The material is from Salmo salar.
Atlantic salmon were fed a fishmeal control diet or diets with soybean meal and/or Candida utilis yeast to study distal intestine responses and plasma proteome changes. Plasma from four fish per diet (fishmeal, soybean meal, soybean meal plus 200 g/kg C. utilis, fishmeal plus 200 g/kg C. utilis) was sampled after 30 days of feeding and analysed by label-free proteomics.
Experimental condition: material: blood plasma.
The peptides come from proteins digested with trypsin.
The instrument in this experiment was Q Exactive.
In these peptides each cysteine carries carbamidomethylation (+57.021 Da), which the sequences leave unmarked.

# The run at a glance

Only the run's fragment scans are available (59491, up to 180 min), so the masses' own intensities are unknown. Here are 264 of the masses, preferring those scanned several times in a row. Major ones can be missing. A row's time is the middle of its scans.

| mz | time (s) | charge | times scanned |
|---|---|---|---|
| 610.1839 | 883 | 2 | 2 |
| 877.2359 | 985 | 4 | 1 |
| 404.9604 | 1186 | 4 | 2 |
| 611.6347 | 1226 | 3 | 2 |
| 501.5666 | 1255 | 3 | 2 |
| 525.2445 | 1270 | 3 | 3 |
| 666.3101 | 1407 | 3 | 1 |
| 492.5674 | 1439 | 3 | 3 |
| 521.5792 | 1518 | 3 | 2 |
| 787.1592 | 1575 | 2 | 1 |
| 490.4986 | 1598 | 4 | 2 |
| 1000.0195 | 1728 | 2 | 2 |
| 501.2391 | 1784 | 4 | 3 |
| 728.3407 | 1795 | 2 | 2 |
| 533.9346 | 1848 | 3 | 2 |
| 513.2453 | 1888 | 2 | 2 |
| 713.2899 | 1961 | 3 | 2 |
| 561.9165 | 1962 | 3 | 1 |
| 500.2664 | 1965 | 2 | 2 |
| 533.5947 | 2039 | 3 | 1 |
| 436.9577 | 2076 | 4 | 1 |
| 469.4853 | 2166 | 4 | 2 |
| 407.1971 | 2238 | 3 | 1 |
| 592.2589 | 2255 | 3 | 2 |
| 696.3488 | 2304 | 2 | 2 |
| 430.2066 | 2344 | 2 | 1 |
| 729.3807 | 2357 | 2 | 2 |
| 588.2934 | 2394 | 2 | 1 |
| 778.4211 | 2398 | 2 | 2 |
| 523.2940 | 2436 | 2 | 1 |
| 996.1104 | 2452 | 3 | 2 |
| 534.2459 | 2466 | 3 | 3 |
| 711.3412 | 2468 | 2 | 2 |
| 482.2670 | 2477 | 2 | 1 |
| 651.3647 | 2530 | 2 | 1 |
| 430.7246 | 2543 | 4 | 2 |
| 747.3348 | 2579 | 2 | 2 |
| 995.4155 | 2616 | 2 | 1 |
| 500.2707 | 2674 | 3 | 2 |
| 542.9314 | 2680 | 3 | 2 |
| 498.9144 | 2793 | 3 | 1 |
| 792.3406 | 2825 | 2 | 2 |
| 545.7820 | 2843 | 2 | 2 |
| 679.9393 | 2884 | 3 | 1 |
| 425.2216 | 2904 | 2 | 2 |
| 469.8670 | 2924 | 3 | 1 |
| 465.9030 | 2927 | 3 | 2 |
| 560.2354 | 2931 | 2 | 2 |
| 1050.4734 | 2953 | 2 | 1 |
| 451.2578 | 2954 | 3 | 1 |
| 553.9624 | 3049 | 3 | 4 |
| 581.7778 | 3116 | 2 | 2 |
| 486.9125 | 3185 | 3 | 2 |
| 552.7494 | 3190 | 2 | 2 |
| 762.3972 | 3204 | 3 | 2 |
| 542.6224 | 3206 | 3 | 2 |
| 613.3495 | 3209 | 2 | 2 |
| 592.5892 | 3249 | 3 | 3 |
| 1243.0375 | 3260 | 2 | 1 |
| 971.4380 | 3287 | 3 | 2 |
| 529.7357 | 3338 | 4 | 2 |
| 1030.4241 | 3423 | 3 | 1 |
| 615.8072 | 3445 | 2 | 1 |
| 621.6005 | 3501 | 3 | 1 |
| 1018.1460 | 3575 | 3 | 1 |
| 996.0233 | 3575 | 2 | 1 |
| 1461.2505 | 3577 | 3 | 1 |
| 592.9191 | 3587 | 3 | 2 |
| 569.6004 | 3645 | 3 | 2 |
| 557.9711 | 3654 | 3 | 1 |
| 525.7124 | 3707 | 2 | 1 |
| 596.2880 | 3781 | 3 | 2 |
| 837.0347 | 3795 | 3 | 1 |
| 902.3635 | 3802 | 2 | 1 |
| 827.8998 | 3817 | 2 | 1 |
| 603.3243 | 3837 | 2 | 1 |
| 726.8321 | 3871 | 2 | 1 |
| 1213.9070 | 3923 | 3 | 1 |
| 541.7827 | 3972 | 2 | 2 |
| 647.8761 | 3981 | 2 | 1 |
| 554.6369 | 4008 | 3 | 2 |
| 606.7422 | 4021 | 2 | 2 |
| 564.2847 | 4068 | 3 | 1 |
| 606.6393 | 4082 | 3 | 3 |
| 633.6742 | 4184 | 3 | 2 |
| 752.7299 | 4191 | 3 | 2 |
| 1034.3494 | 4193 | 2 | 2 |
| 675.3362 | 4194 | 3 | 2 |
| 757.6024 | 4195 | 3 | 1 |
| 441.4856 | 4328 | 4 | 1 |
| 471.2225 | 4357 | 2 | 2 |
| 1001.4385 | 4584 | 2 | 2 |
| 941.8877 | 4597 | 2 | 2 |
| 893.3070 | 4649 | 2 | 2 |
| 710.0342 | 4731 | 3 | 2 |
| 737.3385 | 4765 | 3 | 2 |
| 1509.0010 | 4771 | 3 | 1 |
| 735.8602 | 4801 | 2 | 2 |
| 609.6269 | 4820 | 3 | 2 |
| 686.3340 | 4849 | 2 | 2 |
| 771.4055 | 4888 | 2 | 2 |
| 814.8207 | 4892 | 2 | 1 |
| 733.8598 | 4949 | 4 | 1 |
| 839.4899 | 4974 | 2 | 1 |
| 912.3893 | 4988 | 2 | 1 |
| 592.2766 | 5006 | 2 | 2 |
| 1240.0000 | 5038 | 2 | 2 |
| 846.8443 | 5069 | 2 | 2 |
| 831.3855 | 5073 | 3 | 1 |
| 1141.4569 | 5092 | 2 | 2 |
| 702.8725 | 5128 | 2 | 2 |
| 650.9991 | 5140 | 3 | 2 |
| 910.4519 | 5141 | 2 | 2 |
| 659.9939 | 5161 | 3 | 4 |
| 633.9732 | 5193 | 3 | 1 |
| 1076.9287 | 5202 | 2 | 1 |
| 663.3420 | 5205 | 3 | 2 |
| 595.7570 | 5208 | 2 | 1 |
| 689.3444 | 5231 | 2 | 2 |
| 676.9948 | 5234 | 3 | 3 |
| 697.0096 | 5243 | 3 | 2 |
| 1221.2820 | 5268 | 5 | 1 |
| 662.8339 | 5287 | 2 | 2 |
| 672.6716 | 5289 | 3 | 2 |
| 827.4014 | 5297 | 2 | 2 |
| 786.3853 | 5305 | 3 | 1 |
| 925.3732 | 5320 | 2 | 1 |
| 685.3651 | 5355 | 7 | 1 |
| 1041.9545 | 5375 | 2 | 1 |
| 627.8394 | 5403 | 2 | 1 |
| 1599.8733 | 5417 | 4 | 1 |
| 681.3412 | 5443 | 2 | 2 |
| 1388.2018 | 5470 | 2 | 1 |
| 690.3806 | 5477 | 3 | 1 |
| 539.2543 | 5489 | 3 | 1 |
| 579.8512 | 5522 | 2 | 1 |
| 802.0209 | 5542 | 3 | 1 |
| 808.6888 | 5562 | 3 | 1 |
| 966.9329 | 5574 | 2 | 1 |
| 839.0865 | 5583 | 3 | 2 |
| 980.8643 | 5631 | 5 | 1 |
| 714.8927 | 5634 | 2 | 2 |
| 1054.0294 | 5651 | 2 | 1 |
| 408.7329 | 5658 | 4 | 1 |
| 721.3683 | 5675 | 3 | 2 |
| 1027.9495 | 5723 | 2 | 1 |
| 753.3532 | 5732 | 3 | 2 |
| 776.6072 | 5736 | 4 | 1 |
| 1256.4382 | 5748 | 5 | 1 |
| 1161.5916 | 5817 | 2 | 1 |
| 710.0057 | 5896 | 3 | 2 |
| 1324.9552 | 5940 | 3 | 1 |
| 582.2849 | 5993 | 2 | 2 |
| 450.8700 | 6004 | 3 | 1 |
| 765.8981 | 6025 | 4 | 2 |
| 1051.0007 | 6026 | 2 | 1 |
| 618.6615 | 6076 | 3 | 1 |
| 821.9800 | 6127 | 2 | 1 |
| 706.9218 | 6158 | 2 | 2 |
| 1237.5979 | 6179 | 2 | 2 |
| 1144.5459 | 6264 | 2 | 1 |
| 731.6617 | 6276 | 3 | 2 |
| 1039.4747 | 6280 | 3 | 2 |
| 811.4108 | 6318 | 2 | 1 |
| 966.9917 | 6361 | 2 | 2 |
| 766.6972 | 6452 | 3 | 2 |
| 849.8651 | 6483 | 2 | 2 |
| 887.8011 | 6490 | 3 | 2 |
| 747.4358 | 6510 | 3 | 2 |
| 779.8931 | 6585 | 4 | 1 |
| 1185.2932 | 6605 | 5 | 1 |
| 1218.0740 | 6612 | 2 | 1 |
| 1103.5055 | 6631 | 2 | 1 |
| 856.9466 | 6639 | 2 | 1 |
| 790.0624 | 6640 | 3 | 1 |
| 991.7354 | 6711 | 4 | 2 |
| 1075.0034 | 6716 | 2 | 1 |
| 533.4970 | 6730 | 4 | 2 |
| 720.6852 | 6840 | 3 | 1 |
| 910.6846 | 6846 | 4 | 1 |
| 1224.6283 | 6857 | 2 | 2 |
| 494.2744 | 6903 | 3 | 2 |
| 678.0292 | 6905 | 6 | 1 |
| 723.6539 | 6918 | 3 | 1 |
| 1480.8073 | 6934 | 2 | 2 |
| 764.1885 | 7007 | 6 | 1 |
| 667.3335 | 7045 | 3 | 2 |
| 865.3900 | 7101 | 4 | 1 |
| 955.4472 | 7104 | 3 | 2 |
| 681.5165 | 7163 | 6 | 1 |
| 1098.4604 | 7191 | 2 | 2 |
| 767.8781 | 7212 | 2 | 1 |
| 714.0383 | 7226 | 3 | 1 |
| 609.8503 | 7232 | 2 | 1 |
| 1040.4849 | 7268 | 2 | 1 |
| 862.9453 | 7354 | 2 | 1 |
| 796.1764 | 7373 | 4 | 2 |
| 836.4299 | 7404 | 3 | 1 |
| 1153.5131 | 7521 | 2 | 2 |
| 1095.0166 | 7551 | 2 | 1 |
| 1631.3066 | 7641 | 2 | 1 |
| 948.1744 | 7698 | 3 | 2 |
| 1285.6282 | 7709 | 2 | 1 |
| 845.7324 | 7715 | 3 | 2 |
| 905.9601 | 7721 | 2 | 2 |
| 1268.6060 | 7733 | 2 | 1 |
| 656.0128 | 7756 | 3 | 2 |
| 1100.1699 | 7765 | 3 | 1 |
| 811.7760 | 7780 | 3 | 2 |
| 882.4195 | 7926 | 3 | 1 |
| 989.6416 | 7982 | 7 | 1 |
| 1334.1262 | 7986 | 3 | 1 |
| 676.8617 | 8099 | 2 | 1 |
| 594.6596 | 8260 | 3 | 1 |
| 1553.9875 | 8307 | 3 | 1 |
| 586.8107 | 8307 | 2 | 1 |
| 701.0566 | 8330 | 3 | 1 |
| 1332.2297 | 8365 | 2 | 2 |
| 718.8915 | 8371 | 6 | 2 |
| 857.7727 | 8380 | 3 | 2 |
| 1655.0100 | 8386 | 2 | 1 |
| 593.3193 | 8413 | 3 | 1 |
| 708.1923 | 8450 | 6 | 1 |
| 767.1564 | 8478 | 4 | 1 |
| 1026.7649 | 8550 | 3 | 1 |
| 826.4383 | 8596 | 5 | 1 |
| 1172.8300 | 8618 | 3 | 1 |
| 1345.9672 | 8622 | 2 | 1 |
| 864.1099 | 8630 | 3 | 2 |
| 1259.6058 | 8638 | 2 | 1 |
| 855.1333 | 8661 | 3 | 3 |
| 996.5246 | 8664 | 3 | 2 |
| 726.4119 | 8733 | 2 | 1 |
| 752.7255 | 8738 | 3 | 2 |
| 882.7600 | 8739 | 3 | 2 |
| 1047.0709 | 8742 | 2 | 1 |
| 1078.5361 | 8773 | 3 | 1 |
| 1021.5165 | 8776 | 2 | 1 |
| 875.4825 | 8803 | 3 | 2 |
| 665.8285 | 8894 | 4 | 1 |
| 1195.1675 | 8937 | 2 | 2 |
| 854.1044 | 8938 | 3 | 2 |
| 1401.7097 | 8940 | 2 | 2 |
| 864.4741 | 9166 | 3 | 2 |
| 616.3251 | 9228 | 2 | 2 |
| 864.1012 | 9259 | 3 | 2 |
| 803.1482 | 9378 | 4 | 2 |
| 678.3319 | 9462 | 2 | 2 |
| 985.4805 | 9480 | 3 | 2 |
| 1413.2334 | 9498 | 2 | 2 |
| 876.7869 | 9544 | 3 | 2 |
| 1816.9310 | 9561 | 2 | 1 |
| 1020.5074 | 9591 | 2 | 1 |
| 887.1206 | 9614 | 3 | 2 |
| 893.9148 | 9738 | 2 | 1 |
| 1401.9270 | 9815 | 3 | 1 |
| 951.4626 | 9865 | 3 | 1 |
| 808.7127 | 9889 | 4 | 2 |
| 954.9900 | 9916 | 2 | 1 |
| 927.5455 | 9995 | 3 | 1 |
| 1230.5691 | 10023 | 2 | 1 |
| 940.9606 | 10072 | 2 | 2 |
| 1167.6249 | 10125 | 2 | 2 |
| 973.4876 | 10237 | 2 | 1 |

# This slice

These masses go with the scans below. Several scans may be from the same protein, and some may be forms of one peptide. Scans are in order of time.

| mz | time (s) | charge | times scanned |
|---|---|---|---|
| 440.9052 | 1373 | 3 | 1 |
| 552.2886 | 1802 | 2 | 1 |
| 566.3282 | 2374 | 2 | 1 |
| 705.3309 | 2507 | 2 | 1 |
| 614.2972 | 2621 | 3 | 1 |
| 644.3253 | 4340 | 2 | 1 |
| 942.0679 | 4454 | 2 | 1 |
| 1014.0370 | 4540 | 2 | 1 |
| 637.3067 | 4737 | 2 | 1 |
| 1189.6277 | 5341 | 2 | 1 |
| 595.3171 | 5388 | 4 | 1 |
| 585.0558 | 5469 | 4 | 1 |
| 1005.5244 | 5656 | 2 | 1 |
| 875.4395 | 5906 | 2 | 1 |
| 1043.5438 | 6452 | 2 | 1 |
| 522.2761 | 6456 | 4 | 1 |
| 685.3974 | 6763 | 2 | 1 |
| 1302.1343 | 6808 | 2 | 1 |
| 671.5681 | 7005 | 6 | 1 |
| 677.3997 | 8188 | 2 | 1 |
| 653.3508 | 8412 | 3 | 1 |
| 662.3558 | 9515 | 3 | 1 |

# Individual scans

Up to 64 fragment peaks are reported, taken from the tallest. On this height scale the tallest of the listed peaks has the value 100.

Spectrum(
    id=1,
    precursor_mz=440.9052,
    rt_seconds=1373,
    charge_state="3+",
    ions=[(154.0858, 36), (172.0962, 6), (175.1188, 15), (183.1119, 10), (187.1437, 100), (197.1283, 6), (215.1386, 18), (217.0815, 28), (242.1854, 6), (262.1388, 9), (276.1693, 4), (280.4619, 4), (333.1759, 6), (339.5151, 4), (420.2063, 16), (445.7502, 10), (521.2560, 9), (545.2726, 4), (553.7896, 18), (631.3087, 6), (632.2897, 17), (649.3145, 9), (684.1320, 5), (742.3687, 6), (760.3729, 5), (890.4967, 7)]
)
Best hit: TLSELKQTSADK (confident)
Annotation:
187.1437: a2
197.1283: b2-H2O
215.1386: b2
217.0815: SE internal
242.1854: LK internal
262.1388: y2
333.1759: y3
420.2063: y4
445.7502: y8++
521.2560: y5
545.2726: y10-NH3++
553.7896: y10++
631.3087: y6-H2O
632.2897: y6-NH3
649.3145: y6
890.4967: y8

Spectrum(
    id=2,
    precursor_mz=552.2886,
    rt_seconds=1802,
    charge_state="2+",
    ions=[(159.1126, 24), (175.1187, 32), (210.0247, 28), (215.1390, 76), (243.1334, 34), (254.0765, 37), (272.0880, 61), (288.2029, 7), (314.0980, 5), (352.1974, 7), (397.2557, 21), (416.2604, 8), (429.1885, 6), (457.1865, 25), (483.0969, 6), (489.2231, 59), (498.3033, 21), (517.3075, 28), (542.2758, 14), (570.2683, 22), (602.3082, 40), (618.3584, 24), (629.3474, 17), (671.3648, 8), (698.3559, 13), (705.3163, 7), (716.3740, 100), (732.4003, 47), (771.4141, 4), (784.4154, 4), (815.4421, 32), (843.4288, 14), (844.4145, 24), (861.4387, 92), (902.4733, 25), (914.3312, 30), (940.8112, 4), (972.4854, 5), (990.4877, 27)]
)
Best hit: LEENTTQLR (confident)
Annotation:
175.1187: y1
215.1390: a2
243.1334: b2
288.2029: y2
416.2604: y3
517.3075: y4
618.3584: y5
732.4003: y6
843.4288: y7-H2O
844.4145: y7-NH3
861.4387: y7
972.4854: y8-H2O
990.4877: y8

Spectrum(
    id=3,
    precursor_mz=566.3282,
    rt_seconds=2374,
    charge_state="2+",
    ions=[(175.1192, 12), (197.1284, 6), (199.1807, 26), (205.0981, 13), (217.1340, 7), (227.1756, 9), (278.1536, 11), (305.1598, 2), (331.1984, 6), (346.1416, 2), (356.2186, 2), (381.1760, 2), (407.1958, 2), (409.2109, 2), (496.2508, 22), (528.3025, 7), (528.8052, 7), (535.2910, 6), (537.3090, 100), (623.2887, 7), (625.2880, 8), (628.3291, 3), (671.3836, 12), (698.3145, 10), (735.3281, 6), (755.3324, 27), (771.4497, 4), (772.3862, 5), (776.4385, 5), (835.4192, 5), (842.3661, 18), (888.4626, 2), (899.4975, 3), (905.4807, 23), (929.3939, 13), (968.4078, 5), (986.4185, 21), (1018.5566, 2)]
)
Best hit: IIELQKEMK (confident)
Annotation:
199.1807: a2
227.1756: b2
278.1536: y2
356.2186: b3
407.1958: y3
535.2910: y4
776.4385: y6
905.4807: y7
1018.5566: y8

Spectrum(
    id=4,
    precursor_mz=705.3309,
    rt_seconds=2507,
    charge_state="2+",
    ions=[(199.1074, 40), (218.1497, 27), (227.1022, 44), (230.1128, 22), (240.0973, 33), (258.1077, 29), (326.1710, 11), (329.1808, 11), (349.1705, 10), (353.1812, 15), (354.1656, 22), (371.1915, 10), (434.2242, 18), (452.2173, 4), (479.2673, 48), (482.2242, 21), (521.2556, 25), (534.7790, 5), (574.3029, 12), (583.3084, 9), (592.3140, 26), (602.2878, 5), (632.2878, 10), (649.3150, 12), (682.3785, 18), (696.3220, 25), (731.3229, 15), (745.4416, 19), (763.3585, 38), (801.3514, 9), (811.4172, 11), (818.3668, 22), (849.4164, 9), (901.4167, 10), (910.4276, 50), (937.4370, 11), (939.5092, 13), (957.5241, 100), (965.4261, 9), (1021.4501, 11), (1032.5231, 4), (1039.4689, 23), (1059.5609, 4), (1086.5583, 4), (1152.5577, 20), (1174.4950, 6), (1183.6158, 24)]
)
Best hit: QELEFNQSSEAK (confident)
Annotation:
218.1497: y2
230.1128: a2
240.0973: b2-H2O
258.1077: b2
329.1808: y3-H2O
353.1812: b3-H2O
354.1656: b3-NH3
371.1915: b3
434.2242: y4
482.2242: b4-H2O
521.2556: y5
632.2878: y6-NH3
649.3150: y6
696.3220: p-H2O++
763.3585: y7
910.4276: y8
1021.4501: y9-H2O
1039.4689: y9
1152.5577: y10
1174.4950: b10-H2O

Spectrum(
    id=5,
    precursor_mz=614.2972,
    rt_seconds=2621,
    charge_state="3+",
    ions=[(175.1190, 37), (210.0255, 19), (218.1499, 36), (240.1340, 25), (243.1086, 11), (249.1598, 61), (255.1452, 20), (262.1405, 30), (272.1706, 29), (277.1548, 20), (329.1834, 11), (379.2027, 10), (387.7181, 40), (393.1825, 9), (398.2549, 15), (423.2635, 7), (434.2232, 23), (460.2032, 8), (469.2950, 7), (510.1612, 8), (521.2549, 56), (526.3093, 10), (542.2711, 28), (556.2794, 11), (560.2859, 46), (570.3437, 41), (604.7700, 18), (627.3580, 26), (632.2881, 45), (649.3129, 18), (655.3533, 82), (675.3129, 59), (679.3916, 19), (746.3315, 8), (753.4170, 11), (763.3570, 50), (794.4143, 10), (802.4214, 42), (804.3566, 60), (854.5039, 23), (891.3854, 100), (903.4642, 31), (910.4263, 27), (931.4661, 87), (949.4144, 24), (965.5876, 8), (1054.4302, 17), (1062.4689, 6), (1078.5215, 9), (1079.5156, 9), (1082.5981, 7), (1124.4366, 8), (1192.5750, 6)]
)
Best hit: LQRQEFEFNQSSEAK (confident)
Annotation:
218.1499: y2
255.1452: b4-NH3++
329.1834: y3-H2O
398.2549: b3
434.2232: y4
521.2549: y5
526.3093: b4
542.2711: QRQE internal
627.3580: a5
632.2881: y6-NH3
649.3129: y6
655.3533: b5
746.3315: y7-NH3
763.3570: y7
802.4214: b6
903.4642: a7
910.4263: y8
931.4661: b7
1078.5215: b8
1079.5156: b8 M+1
1192.5750: b9

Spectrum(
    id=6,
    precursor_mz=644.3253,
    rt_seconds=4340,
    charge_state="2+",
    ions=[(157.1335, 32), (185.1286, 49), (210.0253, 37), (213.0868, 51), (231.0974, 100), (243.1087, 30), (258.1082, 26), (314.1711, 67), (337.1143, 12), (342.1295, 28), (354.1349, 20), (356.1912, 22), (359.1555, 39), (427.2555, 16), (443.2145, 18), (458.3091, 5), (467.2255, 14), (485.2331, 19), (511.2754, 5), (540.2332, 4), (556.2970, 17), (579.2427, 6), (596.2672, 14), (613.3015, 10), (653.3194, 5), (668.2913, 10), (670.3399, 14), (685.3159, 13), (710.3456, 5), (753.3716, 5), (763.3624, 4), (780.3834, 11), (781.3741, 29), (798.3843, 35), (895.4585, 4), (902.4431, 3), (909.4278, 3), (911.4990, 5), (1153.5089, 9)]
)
Best hit: IAELENQLQET (confident)
Annotation:
157.1335: a2
185.1286: b2
231.0974: y2-H2O
243.1087: NQ internal
258.1082: QE internal
314.1711: b3
356.1912: NQL internal
359.1555: y3-H2O
427.2555: b4
443.2145: AELE internal
485.2331: LENQ internal
556.2970: b5
653.3194: b6-NH3
670.3399: b6
780.3834: b7-H2O
781.3741: b7-NH3

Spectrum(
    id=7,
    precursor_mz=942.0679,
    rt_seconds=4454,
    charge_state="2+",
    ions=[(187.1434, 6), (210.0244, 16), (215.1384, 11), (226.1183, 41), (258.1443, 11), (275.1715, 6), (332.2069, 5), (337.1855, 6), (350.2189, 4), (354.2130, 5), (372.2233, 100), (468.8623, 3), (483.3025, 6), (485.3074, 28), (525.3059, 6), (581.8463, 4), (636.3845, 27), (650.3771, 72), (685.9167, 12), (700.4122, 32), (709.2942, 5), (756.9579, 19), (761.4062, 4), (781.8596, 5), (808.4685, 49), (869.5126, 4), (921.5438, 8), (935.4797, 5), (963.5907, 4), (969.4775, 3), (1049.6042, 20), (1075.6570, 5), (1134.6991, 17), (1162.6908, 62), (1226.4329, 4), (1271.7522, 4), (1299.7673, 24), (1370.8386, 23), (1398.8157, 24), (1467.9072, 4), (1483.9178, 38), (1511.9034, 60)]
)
Best hit: ALAARPLDIQLHVLPQK (confident)
Annotation:
226.1183: PQ internal
258.1443: y2-NH3
275.1715: y2
350.2189: LHV internal
354.2130: y3-H2O
372.2233: y3
483.3025: b5
485.3074: y4
525.3059: b10++
581.8463: b11++
650.3771: b12++
808.4685: b8
921.5438: b9
1049.6042: b10
1075.6570: y9
1134.6991: a11
1162.6908: b11
1398.8157: b13
1511.9034: b14

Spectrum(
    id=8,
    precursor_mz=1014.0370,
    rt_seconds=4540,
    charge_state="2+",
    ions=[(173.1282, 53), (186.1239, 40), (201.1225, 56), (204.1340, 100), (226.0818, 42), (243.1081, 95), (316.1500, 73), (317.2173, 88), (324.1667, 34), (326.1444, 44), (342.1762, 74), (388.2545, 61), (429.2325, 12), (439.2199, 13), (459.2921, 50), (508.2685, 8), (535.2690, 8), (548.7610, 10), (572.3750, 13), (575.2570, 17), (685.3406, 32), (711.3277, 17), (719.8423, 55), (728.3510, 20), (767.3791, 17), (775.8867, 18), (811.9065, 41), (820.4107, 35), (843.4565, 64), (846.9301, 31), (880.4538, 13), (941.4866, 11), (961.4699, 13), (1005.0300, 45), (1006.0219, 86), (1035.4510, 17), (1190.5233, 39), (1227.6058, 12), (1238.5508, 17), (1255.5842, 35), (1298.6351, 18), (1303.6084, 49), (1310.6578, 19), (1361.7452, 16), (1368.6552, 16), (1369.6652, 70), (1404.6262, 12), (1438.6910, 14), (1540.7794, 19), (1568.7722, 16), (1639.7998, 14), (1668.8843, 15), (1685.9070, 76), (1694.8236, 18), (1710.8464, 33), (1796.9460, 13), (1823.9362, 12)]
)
Best hit: QNVPNNPGRYDLSLAALGK (confident)
Annotation:
173.1282: LS-CO internal
186.1239: y2-H2O
201.1225: LS internal
204.1340: y2
226.0818: b2-NH3
243.1081: b2
316.1500: DLS internal
317.2173: y3
324.1667: b3-H2O
326.1444: PNN internal
342.1762: b3
388.2545: y4
429.2325: DLSL internal
459.2921: y5
572.3750: y6
719.8423: b13-NH3++
728.3510: b13++
775.8867: b14-H2O++
820.4107: b15++
843.4565: y16++
846.9301: b16-H2O++
941.4866: y18-NH3++
1005.0300: p-H2O++
1238.5508: b11-NH3
1255.5842: b11
1368.6552: b12
1540.7794: a14
1568.7722: b14
1639.7998: b15
1685.9070: y16
1710.8464: b16
1823.9362: b17

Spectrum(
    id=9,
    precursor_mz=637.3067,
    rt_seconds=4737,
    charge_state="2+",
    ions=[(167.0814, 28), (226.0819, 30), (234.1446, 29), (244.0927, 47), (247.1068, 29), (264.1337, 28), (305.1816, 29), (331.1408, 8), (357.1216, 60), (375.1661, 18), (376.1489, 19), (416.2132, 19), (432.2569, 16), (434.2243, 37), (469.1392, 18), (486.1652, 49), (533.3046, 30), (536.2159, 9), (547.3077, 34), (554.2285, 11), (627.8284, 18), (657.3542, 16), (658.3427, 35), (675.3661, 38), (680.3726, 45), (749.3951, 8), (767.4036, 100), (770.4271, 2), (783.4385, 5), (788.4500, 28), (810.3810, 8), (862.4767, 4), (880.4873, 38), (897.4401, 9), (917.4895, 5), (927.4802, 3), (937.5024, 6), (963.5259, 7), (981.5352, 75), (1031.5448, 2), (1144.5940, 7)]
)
Best hit: (pyro)-QMNEIQIEASK (confident)
Annotation:
234.1446: y2
305.1816: y3
357.1216: b3
416.2132: y4-H2O
434.2243: y4
469.1392: b4-NH3
486.1652: b4
547.3077: y5
657.3542: y6-H2O
658.3427: y6-NH3
675.3661: y6
788.4500: y7
917.4895: y8
1031.5448: y9
Likely also present: QYTLSFTGSIR [z=2] - y4 432.2569, y5 533.3046, y6 680.3726, y7 767.4036, y8 880.4873, y9 981.5352, y10 1144.5940

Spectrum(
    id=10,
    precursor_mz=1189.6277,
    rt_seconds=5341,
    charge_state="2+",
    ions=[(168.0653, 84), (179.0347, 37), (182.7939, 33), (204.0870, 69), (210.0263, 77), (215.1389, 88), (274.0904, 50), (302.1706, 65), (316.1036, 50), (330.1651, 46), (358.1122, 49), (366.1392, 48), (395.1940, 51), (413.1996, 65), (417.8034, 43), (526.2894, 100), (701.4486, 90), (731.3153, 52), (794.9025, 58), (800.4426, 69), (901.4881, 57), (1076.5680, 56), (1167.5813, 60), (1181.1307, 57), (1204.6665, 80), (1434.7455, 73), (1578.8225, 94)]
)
Best hit: TLSELKQTSADKMEDLQSLLK (fairly confident)
Annotation:
215.1389: b2
302.1706: b3
330.1651: LSE internal
413.1996: b4-H2O
526.2894: b5-H2O
701.4486: y6
800.4426: b7
901.4881: b8
1076.5680: y9
1181.1307: p-NH3++
1204.6665: y10
1578.8225: y14

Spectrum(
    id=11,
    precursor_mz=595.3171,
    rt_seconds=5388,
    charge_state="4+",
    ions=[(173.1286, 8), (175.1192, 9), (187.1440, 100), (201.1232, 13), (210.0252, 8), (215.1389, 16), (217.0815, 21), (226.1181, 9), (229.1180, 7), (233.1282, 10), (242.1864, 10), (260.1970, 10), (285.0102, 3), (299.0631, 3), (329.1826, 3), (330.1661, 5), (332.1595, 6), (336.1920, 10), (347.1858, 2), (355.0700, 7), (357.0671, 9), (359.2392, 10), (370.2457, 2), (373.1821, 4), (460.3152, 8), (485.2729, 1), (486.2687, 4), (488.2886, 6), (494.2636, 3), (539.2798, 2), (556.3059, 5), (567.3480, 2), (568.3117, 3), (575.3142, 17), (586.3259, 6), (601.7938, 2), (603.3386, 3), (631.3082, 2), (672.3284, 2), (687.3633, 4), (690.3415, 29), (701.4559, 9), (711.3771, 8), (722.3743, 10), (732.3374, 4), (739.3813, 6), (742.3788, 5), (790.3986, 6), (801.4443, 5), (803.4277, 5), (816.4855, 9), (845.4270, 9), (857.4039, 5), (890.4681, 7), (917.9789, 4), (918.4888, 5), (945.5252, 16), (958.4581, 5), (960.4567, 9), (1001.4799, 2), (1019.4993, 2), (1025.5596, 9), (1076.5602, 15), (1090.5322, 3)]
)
The same neutral mass as scan 10, in a different charge state. Shared peaks include that scan's b2, y6 and y9.
Best hit: TLSELKQTSADKMEDLQSLLK (confident)
Annotation:
187.1440: y3++
215.1389: b2
242.1864: y2-H2O
260.1970: y2
329.1826: LQS internal
330.1661: LSE internal
370.2457: LKQ internal
460.3152: y4
701.4559: y6
739.3813: y13++
816.4855: y7
845.4270: y15-NH3++
917.9789: y16++
918.4888: y16++ M+1
945.5252: y8
1076.5602: y9

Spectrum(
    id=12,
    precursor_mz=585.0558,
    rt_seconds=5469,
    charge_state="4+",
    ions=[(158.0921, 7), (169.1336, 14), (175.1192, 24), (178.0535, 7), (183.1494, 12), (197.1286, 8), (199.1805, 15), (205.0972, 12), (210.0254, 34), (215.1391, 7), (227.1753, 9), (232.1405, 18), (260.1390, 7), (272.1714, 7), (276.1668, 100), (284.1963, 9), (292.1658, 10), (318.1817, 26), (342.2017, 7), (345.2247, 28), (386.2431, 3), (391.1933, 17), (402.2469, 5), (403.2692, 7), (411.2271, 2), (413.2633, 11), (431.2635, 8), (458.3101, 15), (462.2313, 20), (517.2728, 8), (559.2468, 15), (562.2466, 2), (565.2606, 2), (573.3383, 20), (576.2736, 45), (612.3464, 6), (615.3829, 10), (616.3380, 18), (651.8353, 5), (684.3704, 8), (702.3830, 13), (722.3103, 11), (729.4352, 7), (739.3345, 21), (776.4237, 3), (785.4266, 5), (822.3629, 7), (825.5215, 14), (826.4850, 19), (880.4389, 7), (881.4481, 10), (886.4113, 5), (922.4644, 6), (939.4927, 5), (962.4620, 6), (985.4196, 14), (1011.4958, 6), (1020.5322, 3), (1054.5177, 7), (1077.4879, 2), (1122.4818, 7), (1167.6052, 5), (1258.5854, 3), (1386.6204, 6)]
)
Best hit: FGILLDYKKGEVSFYNADTR selected as M+1 (confident)
Annotation:
158.0921: y1-NH3
175.1192: y1
205.0972: b2
276.1668: y2
284.1963: GIL internal
318.1817: b3
342.2017: LLD internal
391.1933: y3
403.2692: a4
431.2635: b4
462.2313: y4
559.2468: y5-NH3
576.2736: y5
722.3103: y6-NH3
739.3345: y6
886.4113: y7

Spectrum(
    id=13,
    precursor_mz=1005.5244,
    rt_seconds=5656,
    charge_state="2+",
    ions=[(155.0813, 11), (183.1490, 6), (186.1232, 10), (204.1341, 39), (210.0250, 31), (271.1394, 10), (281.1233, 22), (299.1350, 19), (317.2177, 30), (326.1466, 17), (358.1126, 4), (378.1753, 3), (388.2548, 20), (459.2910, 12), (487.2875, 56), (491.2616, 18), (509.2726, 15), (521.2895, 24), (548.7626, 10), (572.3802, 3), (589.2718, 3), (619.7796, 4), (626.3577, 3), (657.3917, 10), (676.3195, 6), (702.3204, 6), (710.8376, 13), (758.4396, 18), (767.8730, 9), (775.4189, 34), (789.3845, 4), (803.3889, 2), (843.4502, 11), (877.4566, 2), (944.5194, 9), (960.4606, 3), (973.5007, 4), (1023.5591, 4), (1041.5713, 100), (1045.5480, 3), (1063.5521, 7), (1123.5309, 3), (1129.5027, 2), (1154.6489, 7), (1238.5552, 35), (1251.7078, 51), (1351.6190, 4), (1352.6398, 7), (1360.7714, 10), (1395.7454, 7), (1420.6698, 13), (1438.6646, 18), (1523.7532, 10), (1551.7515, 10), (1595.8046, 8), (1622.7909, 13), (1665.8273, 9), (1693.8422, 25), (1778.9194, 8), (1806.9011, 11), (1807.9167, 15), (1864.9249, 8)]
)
Compared with scan 8, this peptide measures about 17.03 Da lighter. Recurring here: that scan's y2, y3, y4, y5, y6 and y16++. Moved by the same mass: scan 8's b11 to 1238.5552, b12 to 1351.6190, b14 to 1551.7515, b15 to 1622.7909, b16 to 1693.8422.
Best hit: (pyro)-QNVPNNPGRYDLSLAALGK (confident)
Annotation:
186.1232: y2-H2O
204.1341: y2
317.2177: y3
326.1466: PNN internal
388.2548: y4
459.2910: y5
572.3802: y6
589.2718: PGRYD internal
619.7796: b11++
676.3195: b12++
710.8376: b13-H2O++
767.8730: b14-NH3++
803.3889: b15-NH3++
843.4502: y16++
960.4606: b9
1123.5309: b10
1238.5552: b11
1351.6190: b12
1360.7714: y13
1420.6698: b13-H2O
1438.6646: b13
1523.7532: a14
1551.7515: b14
1622.7909: b15
1665.8273: a16
1693.8422: b16
1778.9194: a17
1806.9011: b17
1807.9167: b17 M+1

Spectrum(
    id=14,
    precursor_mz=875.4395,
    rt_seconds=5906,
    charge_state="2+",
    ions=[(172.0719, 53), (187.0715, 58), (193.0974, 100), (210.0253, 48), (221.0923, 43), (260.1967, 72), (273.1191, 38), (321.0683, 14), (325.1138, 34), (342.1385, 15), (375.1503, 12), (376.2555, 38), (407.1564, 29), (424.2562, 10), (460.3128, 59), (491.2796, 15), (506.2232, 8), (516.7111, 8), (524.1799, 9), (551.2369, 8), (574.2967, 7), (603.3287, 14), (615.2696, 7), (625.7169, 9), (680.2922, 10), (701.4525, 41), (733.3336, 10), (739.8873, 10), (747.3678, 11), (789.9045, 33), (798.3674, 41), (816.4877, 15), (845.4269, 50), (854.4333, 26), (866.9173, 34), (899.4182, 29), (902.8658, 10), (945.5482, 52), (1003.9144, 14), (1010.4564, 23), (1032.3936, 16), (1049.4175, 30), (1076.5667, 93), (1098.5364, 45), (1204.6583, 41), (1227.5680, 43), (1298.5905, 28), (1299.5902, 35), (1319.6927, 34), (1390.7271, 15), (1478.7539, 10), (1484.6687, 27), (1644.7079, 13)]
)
Relative to scan 11, this peptide measures about 628.37 Da lighter. Shared peaks include that scan's y2, y4, y6, y7 and y9.
Best hit: (carb)-QTSADKMEDLQSLLK (fairly confident)
Annotation:
172.0719: b1
260.1967: y2
273.1191: b2
342.1385: b3-H2O
375.1503: TSAD internal
460.3128: y4
680.2922: b12-H2O++
701.4525: y6
789.9045: y14++
816.4877: y7
866.9173: p-NH3++
1032.3936: b9-NH3
1049.4175: b9
1076.5667: y9
1204.6583: y10
1319.6927: y11
1390.7271: y12

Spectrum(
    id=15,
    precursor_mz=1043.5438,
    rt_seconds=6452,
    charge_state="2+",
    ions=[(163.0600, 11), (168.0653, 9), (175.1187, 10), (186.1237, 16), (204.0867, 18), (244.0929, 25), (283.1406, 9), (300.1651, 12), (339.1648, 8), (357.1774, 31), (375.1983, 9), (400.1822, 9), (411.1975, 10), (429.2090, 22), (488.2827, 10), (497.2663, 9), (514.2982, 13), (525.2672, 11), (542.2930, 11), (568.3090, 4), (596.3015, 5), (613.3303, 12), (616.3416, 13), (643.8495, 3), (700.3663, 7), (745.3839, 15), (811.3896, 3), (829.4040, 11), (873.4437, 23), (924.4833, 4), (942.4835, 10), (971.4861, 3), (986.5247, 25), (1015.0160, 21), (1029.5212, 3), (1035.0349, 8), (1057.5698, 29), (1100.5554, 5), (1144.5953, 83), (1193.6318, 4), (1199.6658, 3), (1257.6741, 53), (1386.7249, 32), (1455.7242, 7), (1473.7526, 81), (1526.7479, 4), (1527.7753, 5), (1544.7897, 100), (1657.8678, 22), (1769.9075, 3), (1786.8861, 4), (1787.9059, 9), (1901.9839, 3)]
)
Best hit: GKNEIASEISALQEQLEAR (confident)
Annotation:
175.1187: y1
186.1237: b2
244.0929: NE internal
283.1406: b3-NH3
300.1651: b3
339.1648: NEI-H2O internal
357.1774: NEI internal
375.1983: y3
411.1975: b4-H2O
429.2090: b4
488.2827: y4
514.2982: a5
525.2672: b5-NH3
542.2930: b5
596.3015: b6-NH3
613.3303: b6
616.3416: y5
700.3663: b7
745.3839: y6
811.3896: b8-H2O
829.4040: b8
873.4437: y7
924.4833: b9-H2O
942.4835: b9
986.5247: y8
1029.5212: b10
1035.0349: p-NH3++
1057.5698: y9
1100.5554: b11
1144.5953: y10
1257.6741: y11
1386.7249: y12
1473.7526: y13
1527.7753: y14-NH3
1544.7897: y14
1657.8678: y15

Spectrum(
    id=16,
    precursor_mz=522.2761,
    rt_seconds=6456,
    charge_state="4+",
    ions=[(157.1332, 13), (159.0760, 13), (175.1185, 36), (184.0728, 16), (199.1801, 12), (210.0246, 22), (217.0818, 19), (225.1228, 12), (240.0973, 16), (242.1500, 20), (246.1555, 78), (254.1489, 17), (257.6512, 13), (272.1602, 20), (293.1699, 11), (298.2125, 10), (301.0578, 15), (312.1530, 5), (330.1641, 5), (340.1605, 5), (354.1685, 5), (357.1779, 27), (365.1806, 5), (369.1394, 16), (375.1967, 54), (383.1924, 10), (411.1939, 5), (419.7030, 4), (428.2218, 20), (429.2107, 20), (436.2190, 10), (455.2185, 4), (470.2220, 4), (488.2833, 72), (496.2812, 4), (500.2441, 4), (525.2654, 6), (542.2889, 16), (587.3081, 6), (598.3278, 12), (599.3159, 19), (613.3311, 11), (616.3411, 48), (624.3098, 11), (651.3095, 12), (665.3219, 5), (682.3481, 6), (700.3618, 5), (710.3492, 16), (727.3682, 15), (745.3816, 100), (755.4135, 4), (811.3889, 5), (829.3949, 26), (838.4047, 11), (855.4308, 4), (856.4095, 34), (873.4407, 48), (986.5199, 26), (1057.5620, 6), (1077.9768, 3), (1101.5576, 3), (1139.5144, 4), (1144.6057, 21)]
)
The same neutral mass as scan 15, in a different charge state and at about the same time. The peaks in common include scan 15's y3, y4, y5, y6, y7, y8, y9 and y10.
Best hit: GKNEIASEISALQEQLEAR (confident)
Annotation:
159.0760: AS internal
175.1185: y1
217.0818: SE internal
242.1500: LQ internal
246.1555: y2
254.1489: IAS-H2O internal
272.1602: IAS internal
312.1530: SEI-H2O internal
330.1641: SEI internal
357.1779: NEI internal
375.1967: y3
411.1939: b4-H2O
428.2218: y7-H2O++
429.2107: b4
488.2833: y4
525.2654: b5-NH3
542.2889: b5
598.3278: y5-H2O
599.3159: y5-NH3
613.3311: b6
616.3411: y5
682.3481: b7-H2O
700.3618: b7
727.3682: y6-H2O
745.3816: y6
811.3889: b8-H2O
829.3949: b8
855.4308: y7-H2O
856.4095: y7-NH3
873.4407: y7
986.5199: y8
1057.5620: y9
1144.6057: y10

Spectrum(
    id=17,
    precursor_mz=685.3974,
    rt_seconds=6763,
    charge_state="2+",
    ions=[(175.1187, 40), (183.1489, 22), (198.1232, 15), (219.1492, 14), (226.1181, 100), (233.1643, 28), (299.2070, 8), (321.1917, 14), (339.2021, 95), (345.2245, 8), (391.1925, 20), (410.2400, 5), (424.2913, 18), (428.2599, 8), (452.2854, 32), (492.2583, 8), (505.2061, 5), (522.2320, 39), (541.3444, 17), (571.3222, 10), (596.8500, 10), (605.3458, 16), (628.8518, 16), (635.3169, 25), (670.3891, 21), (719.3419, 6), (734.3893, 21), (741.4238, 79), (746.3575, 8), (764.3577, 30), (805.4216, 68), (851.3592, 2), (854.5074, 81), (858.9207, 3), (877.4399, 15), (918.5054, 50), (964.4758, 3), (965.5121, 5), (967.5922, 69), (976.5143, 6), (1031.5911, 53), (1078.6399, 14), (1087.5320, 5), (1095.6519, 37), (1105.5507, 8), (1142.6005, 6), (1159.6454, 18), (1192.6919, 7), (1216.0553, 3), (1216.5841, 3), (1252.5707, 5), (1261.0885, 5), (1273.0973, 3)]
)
Best hit: IPQLIAEIM(ox)GLR (confident)
Annotation:
175.1187: y1
183.1489: a2
321.1917: b3-H2O
339.2021: b3
345.2245: y3
424.2913: a4
428.2599: y4-CH4SO
452.2854: b4
492.2583: y4
541.3444: y5-CH4SO
571.3222: y10-H2O++
605.3458: y5
628.8518: y11++
670.3891: y6-CH4SO
734.3893: y6
741.4238: y7-CH4SO
805.4216: y7
854.5074: y8-CH4SO
918.5054: y8
967.5922: y9-CH4SO
1031.5911: y9
1095.6519: y10-CH4SO
1159.6454: y10

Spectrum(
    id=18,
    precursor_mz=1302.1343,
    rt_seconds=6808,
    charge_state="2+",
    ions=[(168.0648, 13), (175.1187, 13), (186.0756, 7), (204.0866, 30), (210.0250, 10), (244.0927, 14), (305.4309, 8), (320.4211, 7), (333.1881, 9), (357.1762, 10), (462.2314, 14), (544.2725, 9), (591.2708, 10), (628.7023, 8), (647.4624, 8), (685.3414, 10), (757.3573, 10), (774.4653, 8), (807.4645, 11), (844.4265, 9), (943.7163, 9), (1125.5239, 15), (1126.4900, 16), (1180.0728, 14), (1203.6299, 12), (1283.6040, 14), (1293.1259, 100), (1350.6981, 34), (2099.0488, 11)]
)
Best hit: NEIASEISALQEQLEAREEESAR selected as M+1 (fairly confident)
Annotation:
175.1187: y1
244.0927: b2
333.1881: y3
357.1762: b3
462.2314: y4
591.2708: y5
1293.1259: p-NH3++

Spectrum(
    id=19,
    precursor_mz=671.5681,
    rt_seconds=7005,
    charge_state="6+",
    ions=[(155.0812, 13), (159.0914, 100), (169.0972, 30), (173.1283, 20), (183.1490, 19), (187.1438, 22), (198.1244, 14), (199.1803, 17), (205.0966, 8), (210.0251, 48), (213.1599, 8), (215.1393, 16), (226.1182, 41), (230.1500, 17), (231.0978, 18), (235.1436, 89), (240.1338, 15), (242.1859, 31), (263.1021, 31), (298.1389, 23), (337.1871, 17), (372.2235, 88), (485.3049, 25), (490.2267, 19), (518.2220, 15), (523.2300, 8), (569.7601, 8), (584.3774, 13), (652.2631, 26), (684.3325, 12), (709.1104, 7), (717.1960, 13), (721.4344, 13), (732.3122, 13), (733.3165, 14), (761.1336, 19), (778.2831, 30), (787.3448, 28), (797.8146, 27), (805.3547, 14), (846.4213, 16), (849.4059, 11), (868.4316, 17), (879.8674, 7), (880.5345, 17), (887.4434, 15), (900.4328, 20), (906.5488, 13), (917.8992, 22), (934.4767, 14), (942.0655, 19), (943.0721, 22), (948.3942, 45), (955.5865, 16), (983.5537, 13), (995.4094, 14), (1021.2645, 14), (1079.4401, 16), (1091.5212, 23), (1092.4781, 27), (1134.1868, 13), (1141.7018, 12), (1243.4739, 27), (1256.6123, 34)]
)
Best hit: LKPAEGYWTIILTKQGVLKALAARPLDIQLHVLPQK selected as M+2 (tentative)
Annotation:
159.0914: imm W
242.1859: b2
298.1389: PAE internal
372.2235: y3
485.3049: y4
518.2220: PAEGY internal
584.3774: y5
721.4344: y6
879.8674: y24+++
906.5488: y16++
942.0655: y17++

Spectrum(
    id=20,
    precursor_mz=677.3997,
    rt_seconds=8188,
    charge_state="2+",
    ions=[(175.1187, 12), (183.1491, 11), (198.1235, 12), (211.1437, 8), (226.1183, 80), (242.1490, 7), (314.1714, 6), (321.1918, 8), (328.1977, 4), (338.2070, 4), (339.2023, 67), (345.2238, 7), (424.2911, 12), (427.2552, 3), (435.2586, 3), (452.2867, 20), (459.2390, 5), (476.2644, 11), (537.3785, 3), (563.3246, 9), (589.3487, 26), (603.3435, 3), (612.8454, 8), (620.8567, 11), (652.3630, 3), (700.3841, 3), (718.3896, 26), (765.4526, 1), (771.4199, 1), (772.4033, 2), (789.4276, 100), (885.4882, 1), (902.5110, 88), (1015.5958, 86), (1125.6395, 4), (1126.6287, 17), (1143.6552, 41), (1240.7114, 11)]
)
Compared with scan 17, the neutral mass is about 16.00 Da lighter. Recurring here: that scan's b3, b4, y1 and y3. Moved by the same mass: scan 17's y4 to 476.2644, y5 to 589.3487, y6 to 718.3896, y7 to 789.4276, y8 to 902.5110.
Best hit: IPQLIAEIMGLR (confident)
Annotation:
175.1187: y1
183.1491: a2
198.1235: PQ-CO internal
211.1437: b2
226.1183: PQ internal
242.1490: QL internal
314.1714: IAE internal
321.1918: b3-H2O
328.1977: y3-NH3
339.2023: b3
345.2238: y3
424.2911: a4
427.2552: LIAE internal
435.2586: b4-NH3
452.2867: b4
459.2390: y4-NH3
476.2644: y4
563.3246: y10-H2O++
589.3487: y5
620.8567: y11++
652.3630: PQLIAE internal
700.3841: y6-H2O
718.3896: y6
765.4526: b7
771.4199: y7-H2O
772.4033: y7-NH3
789.4276: y7
885.4882: y8-NH3
902.5110: y8
1015.5958: y9
1125.6395: y10-H2O
1126.6287: y10-NH3
1143.6552: y10
1240.7114: y11

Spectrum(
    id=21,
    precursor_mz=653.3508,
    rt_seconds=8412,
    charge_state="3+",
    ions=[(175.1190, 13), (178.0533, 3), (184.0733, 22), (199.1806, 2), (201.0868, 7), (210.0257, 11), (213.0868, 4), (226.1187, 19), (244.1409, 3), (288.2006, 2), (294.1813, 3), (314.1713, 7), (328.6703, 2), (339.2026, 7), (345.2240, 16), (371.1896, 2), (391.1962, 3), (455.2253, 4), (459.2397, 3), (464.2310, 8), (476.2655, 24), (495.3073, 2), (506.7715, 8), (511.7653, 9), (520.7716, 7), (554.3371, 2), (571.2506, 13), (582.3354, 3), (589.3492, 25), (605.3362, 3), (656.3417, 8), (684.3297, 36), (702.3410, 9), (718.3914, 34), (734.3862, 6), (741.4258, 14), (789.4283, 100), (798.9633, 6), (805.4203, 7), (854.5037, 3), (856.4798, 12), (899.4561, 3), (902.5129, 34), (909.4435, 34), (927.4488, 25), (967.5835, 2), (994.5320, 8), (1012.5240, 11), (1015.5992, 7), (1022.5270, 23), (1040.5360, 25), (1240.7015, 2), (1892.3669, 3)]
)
Compared with scan 17, the neutral mass is about 588.25 Da heavier. Shared peaks include scan 17's y1, y3, y5, y6 and y7. Shifted by that mass: scan 17's b3 to 927.4488 (b8 here), b4 to 1040.5360 (b9 here).
Best hit: ETDSRIPQLIAEIM(ox)GLR (confident)
Annotation:
175.1190: y1
213.0868: b2-H2O
288.2006: y2
314.1713: IAE internal
339.2026: IPQ internal
345.2240: y3
391.1962: b7-H2O++
455.2253: b8-H2O++
464.2310: b8++
511.7653: b9-H2O++
520.7716: b9++
571.2506: b5-H2O
605.3362: y5
684.3297: b6-H2O
702.3410: b6
734.3862: y6
741.4258: y7-CH4SO
805.4203: y7
854.5037: y8-CH4SO
899.4561: a8
909.4435: b8-H2O
927.4488: b8
1022.5270: b9-H2O
1040.5360: b9

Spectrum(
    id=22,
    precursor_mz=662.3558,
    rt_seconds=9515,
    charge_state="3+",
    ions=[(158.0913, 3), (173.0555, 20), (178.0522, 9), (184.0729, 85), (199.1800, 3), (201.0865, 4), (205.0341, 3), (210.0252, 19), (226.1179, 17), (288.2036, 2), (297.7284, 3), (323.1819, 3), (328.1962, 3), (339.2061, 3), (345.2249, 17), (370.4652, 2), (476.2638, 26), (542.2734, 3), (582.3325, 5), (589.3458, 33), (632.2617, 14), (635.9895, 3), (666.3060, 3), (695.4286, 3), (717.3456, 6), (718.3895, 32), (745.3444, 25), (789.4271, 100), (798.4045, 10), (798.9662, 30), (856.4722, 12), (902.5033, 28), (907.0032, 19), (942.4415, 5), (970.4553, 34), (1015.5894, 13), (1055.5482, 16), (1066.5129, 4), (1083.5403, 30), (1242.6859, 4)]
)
Relative to scan 20, the neutral mass is about 631.26 Da heavier. The peaks in common include that scan's y3, y4, y5, y6, y7, y8 and y9. Moved by the same mass: that scan's b3 to 970.4553 (b8 here), b4 to 1083.5403 (b9 here).
Best hit: (carb)-ETDSRIPQLIAEIMGLR (fairly confident)
Annotation:
158.0913: y1-NH3
173.0555: b1
201.0865: AE internal
226.1179: PQ internal
288.2036: y2
328.1962: y3-NH3
345.2249: y3
476.2638: y4
542.2734: b9++
589.3458: y5
632.2617: b5
717.3456: a6
718.3895: y6
745.3444: b6
789.4271: y7
798.9662: y14++
856.4722: y15++
902.5033: y8
907.0032: y16++
970.4553: b8
1015.5894: y9
1055.5482: a9
1066.5129: b9-NH3
1083.5403: b9

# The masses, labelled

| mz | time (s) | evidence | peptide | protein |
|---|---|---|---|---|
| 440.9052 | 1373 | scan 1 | TLSELKQTSADK | Leucine-rich repeat-containing protein DDB_G0290503 isoform X1 (A0ABM3CUI0) |
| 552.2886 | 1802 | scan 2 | LEENTTQLR | Leucine-rich repeat-containing protein DDB_G0290503 isoform X1 (A0ABM3CUI0) |
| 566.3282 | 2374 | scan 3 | IIELQKEMK | Leucine-rich repeat-containing protein DDB_G0290503 isoform X1 (A0ABM3CUI0) |
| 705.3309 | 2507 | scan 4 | QELEFNQSSEAK | Leucine-rich repeat-containing protein DDB_G0290503 isoform X1 (A0ABM3CUI0) |
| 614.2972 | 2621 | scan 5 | LQRQEFEFNQSSEAK | Leucine-rich repeat-containing protein DDB_G0290503 isoform X1 (A0ABM3CUI0) |
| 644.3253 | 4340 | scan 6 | IAELENQLQET | Leucine-rich repeat-containing protein DDB_G0290503 isoform X1 (A0ABM3CUI0) |
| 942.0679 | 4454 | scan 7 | ALAARPLDIQLHVLPQK | Leucine-rich repeat-containing protein DDB_G0290503 isoform X1 (A0ABM3CUI0) |
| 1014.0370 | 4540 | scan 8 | QNVPNNPGRYDLSLAALGK | Leucine-rich repeat-containing protein DDB_G0290503 isoform X1 (A0ABM3CUI0) |
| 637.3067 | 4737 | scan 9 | (pyro)-QMNEIQIEASK | Leucine-rich repeat-containing protein DDB_G0290503 isoform X1 (A0ABM3CUI0) |
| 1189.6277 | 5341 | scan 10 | TLSELKQTSADKMEDLQSLLK | Leucine-rich repeat-containing protein DDB_G0290503 isoform X1 (A0ABM3CUI0) |
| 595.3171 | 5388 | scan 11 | TLSELKQTSADKMEDLQSLLK | Leucine-rich repeat-containing protein DDB_G0290503 isoform X1 (A0ABM3CUI0) |
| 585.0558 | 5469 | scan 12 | FGILLDYKKGEVSFYNADTR selected as M+1 | Leucine-rich repeat-containing protein DDB_G0290503 isoform X1 (A0ABM3CUI0) |
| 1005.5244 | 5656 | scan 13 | (pyro)-QNVPNNPGRYDLSLAALGK | Leucine-rich repeat-containing protein DDB_G0290503 isoform X1 (A0ABM3CUI0) |
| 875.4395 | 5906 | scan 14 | (carb)-QTSADKMEDLQSLLK | Leucine-rich repeat-containing protein DDB_G0290503 isoform X1 (A0ABM3CUI0) |
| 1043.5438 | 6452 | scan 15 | GKNEIASEISALQEQLEAR | Leucine-rich repeat-containing protein DDB_G0290503 isoform X1 (A0ABM3CUI0) |
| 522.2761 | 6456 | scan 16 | GKNEIASEISALQEQLEAR | Leucine-rich repeat-containing protein DDB_G0290503 isoform X1 (A0ABM3CUI0) |
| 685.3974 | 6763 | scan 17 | IPQLIAEIM(ox)GLR | Leucine-rich repeat-containing protein DDB_G0290503 isoform X1 (A0ABM3CUI0) |
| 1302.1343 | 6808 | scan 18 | NEIASEISALQEQLEAREEESAR selected as M+1 | Leucine-rich repeat-containing protein DDB_G0290503 isoform X1 (A0ABM3CUI0) |
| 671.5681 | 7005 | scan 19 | LKPAEGYWTIILTKQGVLKALAARPLDIQLHVLPQK selected as M+2 (uncertain) | Leucine-rich repeat-containing protein DDB_G0290503 isoform X1 (A0ABM3CUI0), if the peptide is right |
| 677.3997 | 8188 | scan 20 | IPQLIAEIMGLR | Leucine-rich repeat-containing protein DDB_G0290503 isoform X1 (A0ABM3CUI0) |
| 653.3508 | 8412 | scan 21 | ETDSRIPQLIAEIM(ox)GLR | Leucine-rich repeat-containing protein DDB_G0290503 isoform X1 (A0ABM3CUI0) |
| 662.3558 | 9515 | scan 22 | (carb)-ETDSRIPQLIAEIMGLR | Leucine-rich repeat-containing protein DDB_G0290503 isoform X1 (A0ABM3CUI0) |

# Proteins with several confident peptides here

- Scans 1, 2, 3, 4, 5, 6, 7, 8, 9, 10, 11, 12, 13, 14, 15, 16, 17, 18, 20, 21 and 22: 16 peptides of Leucine-rich repeat-containing protein DDB_G0290503 isoform X1 (LOC106569441, A0ABM3CUI0). These scans cover residues 925-947, 960-976, 985-1005, 1011-1019, 1038-1073, 1243-1257, 1995-2003, 2168-2186 and 2242-2278 of its 2322 residues. Scan 19 may belong here too.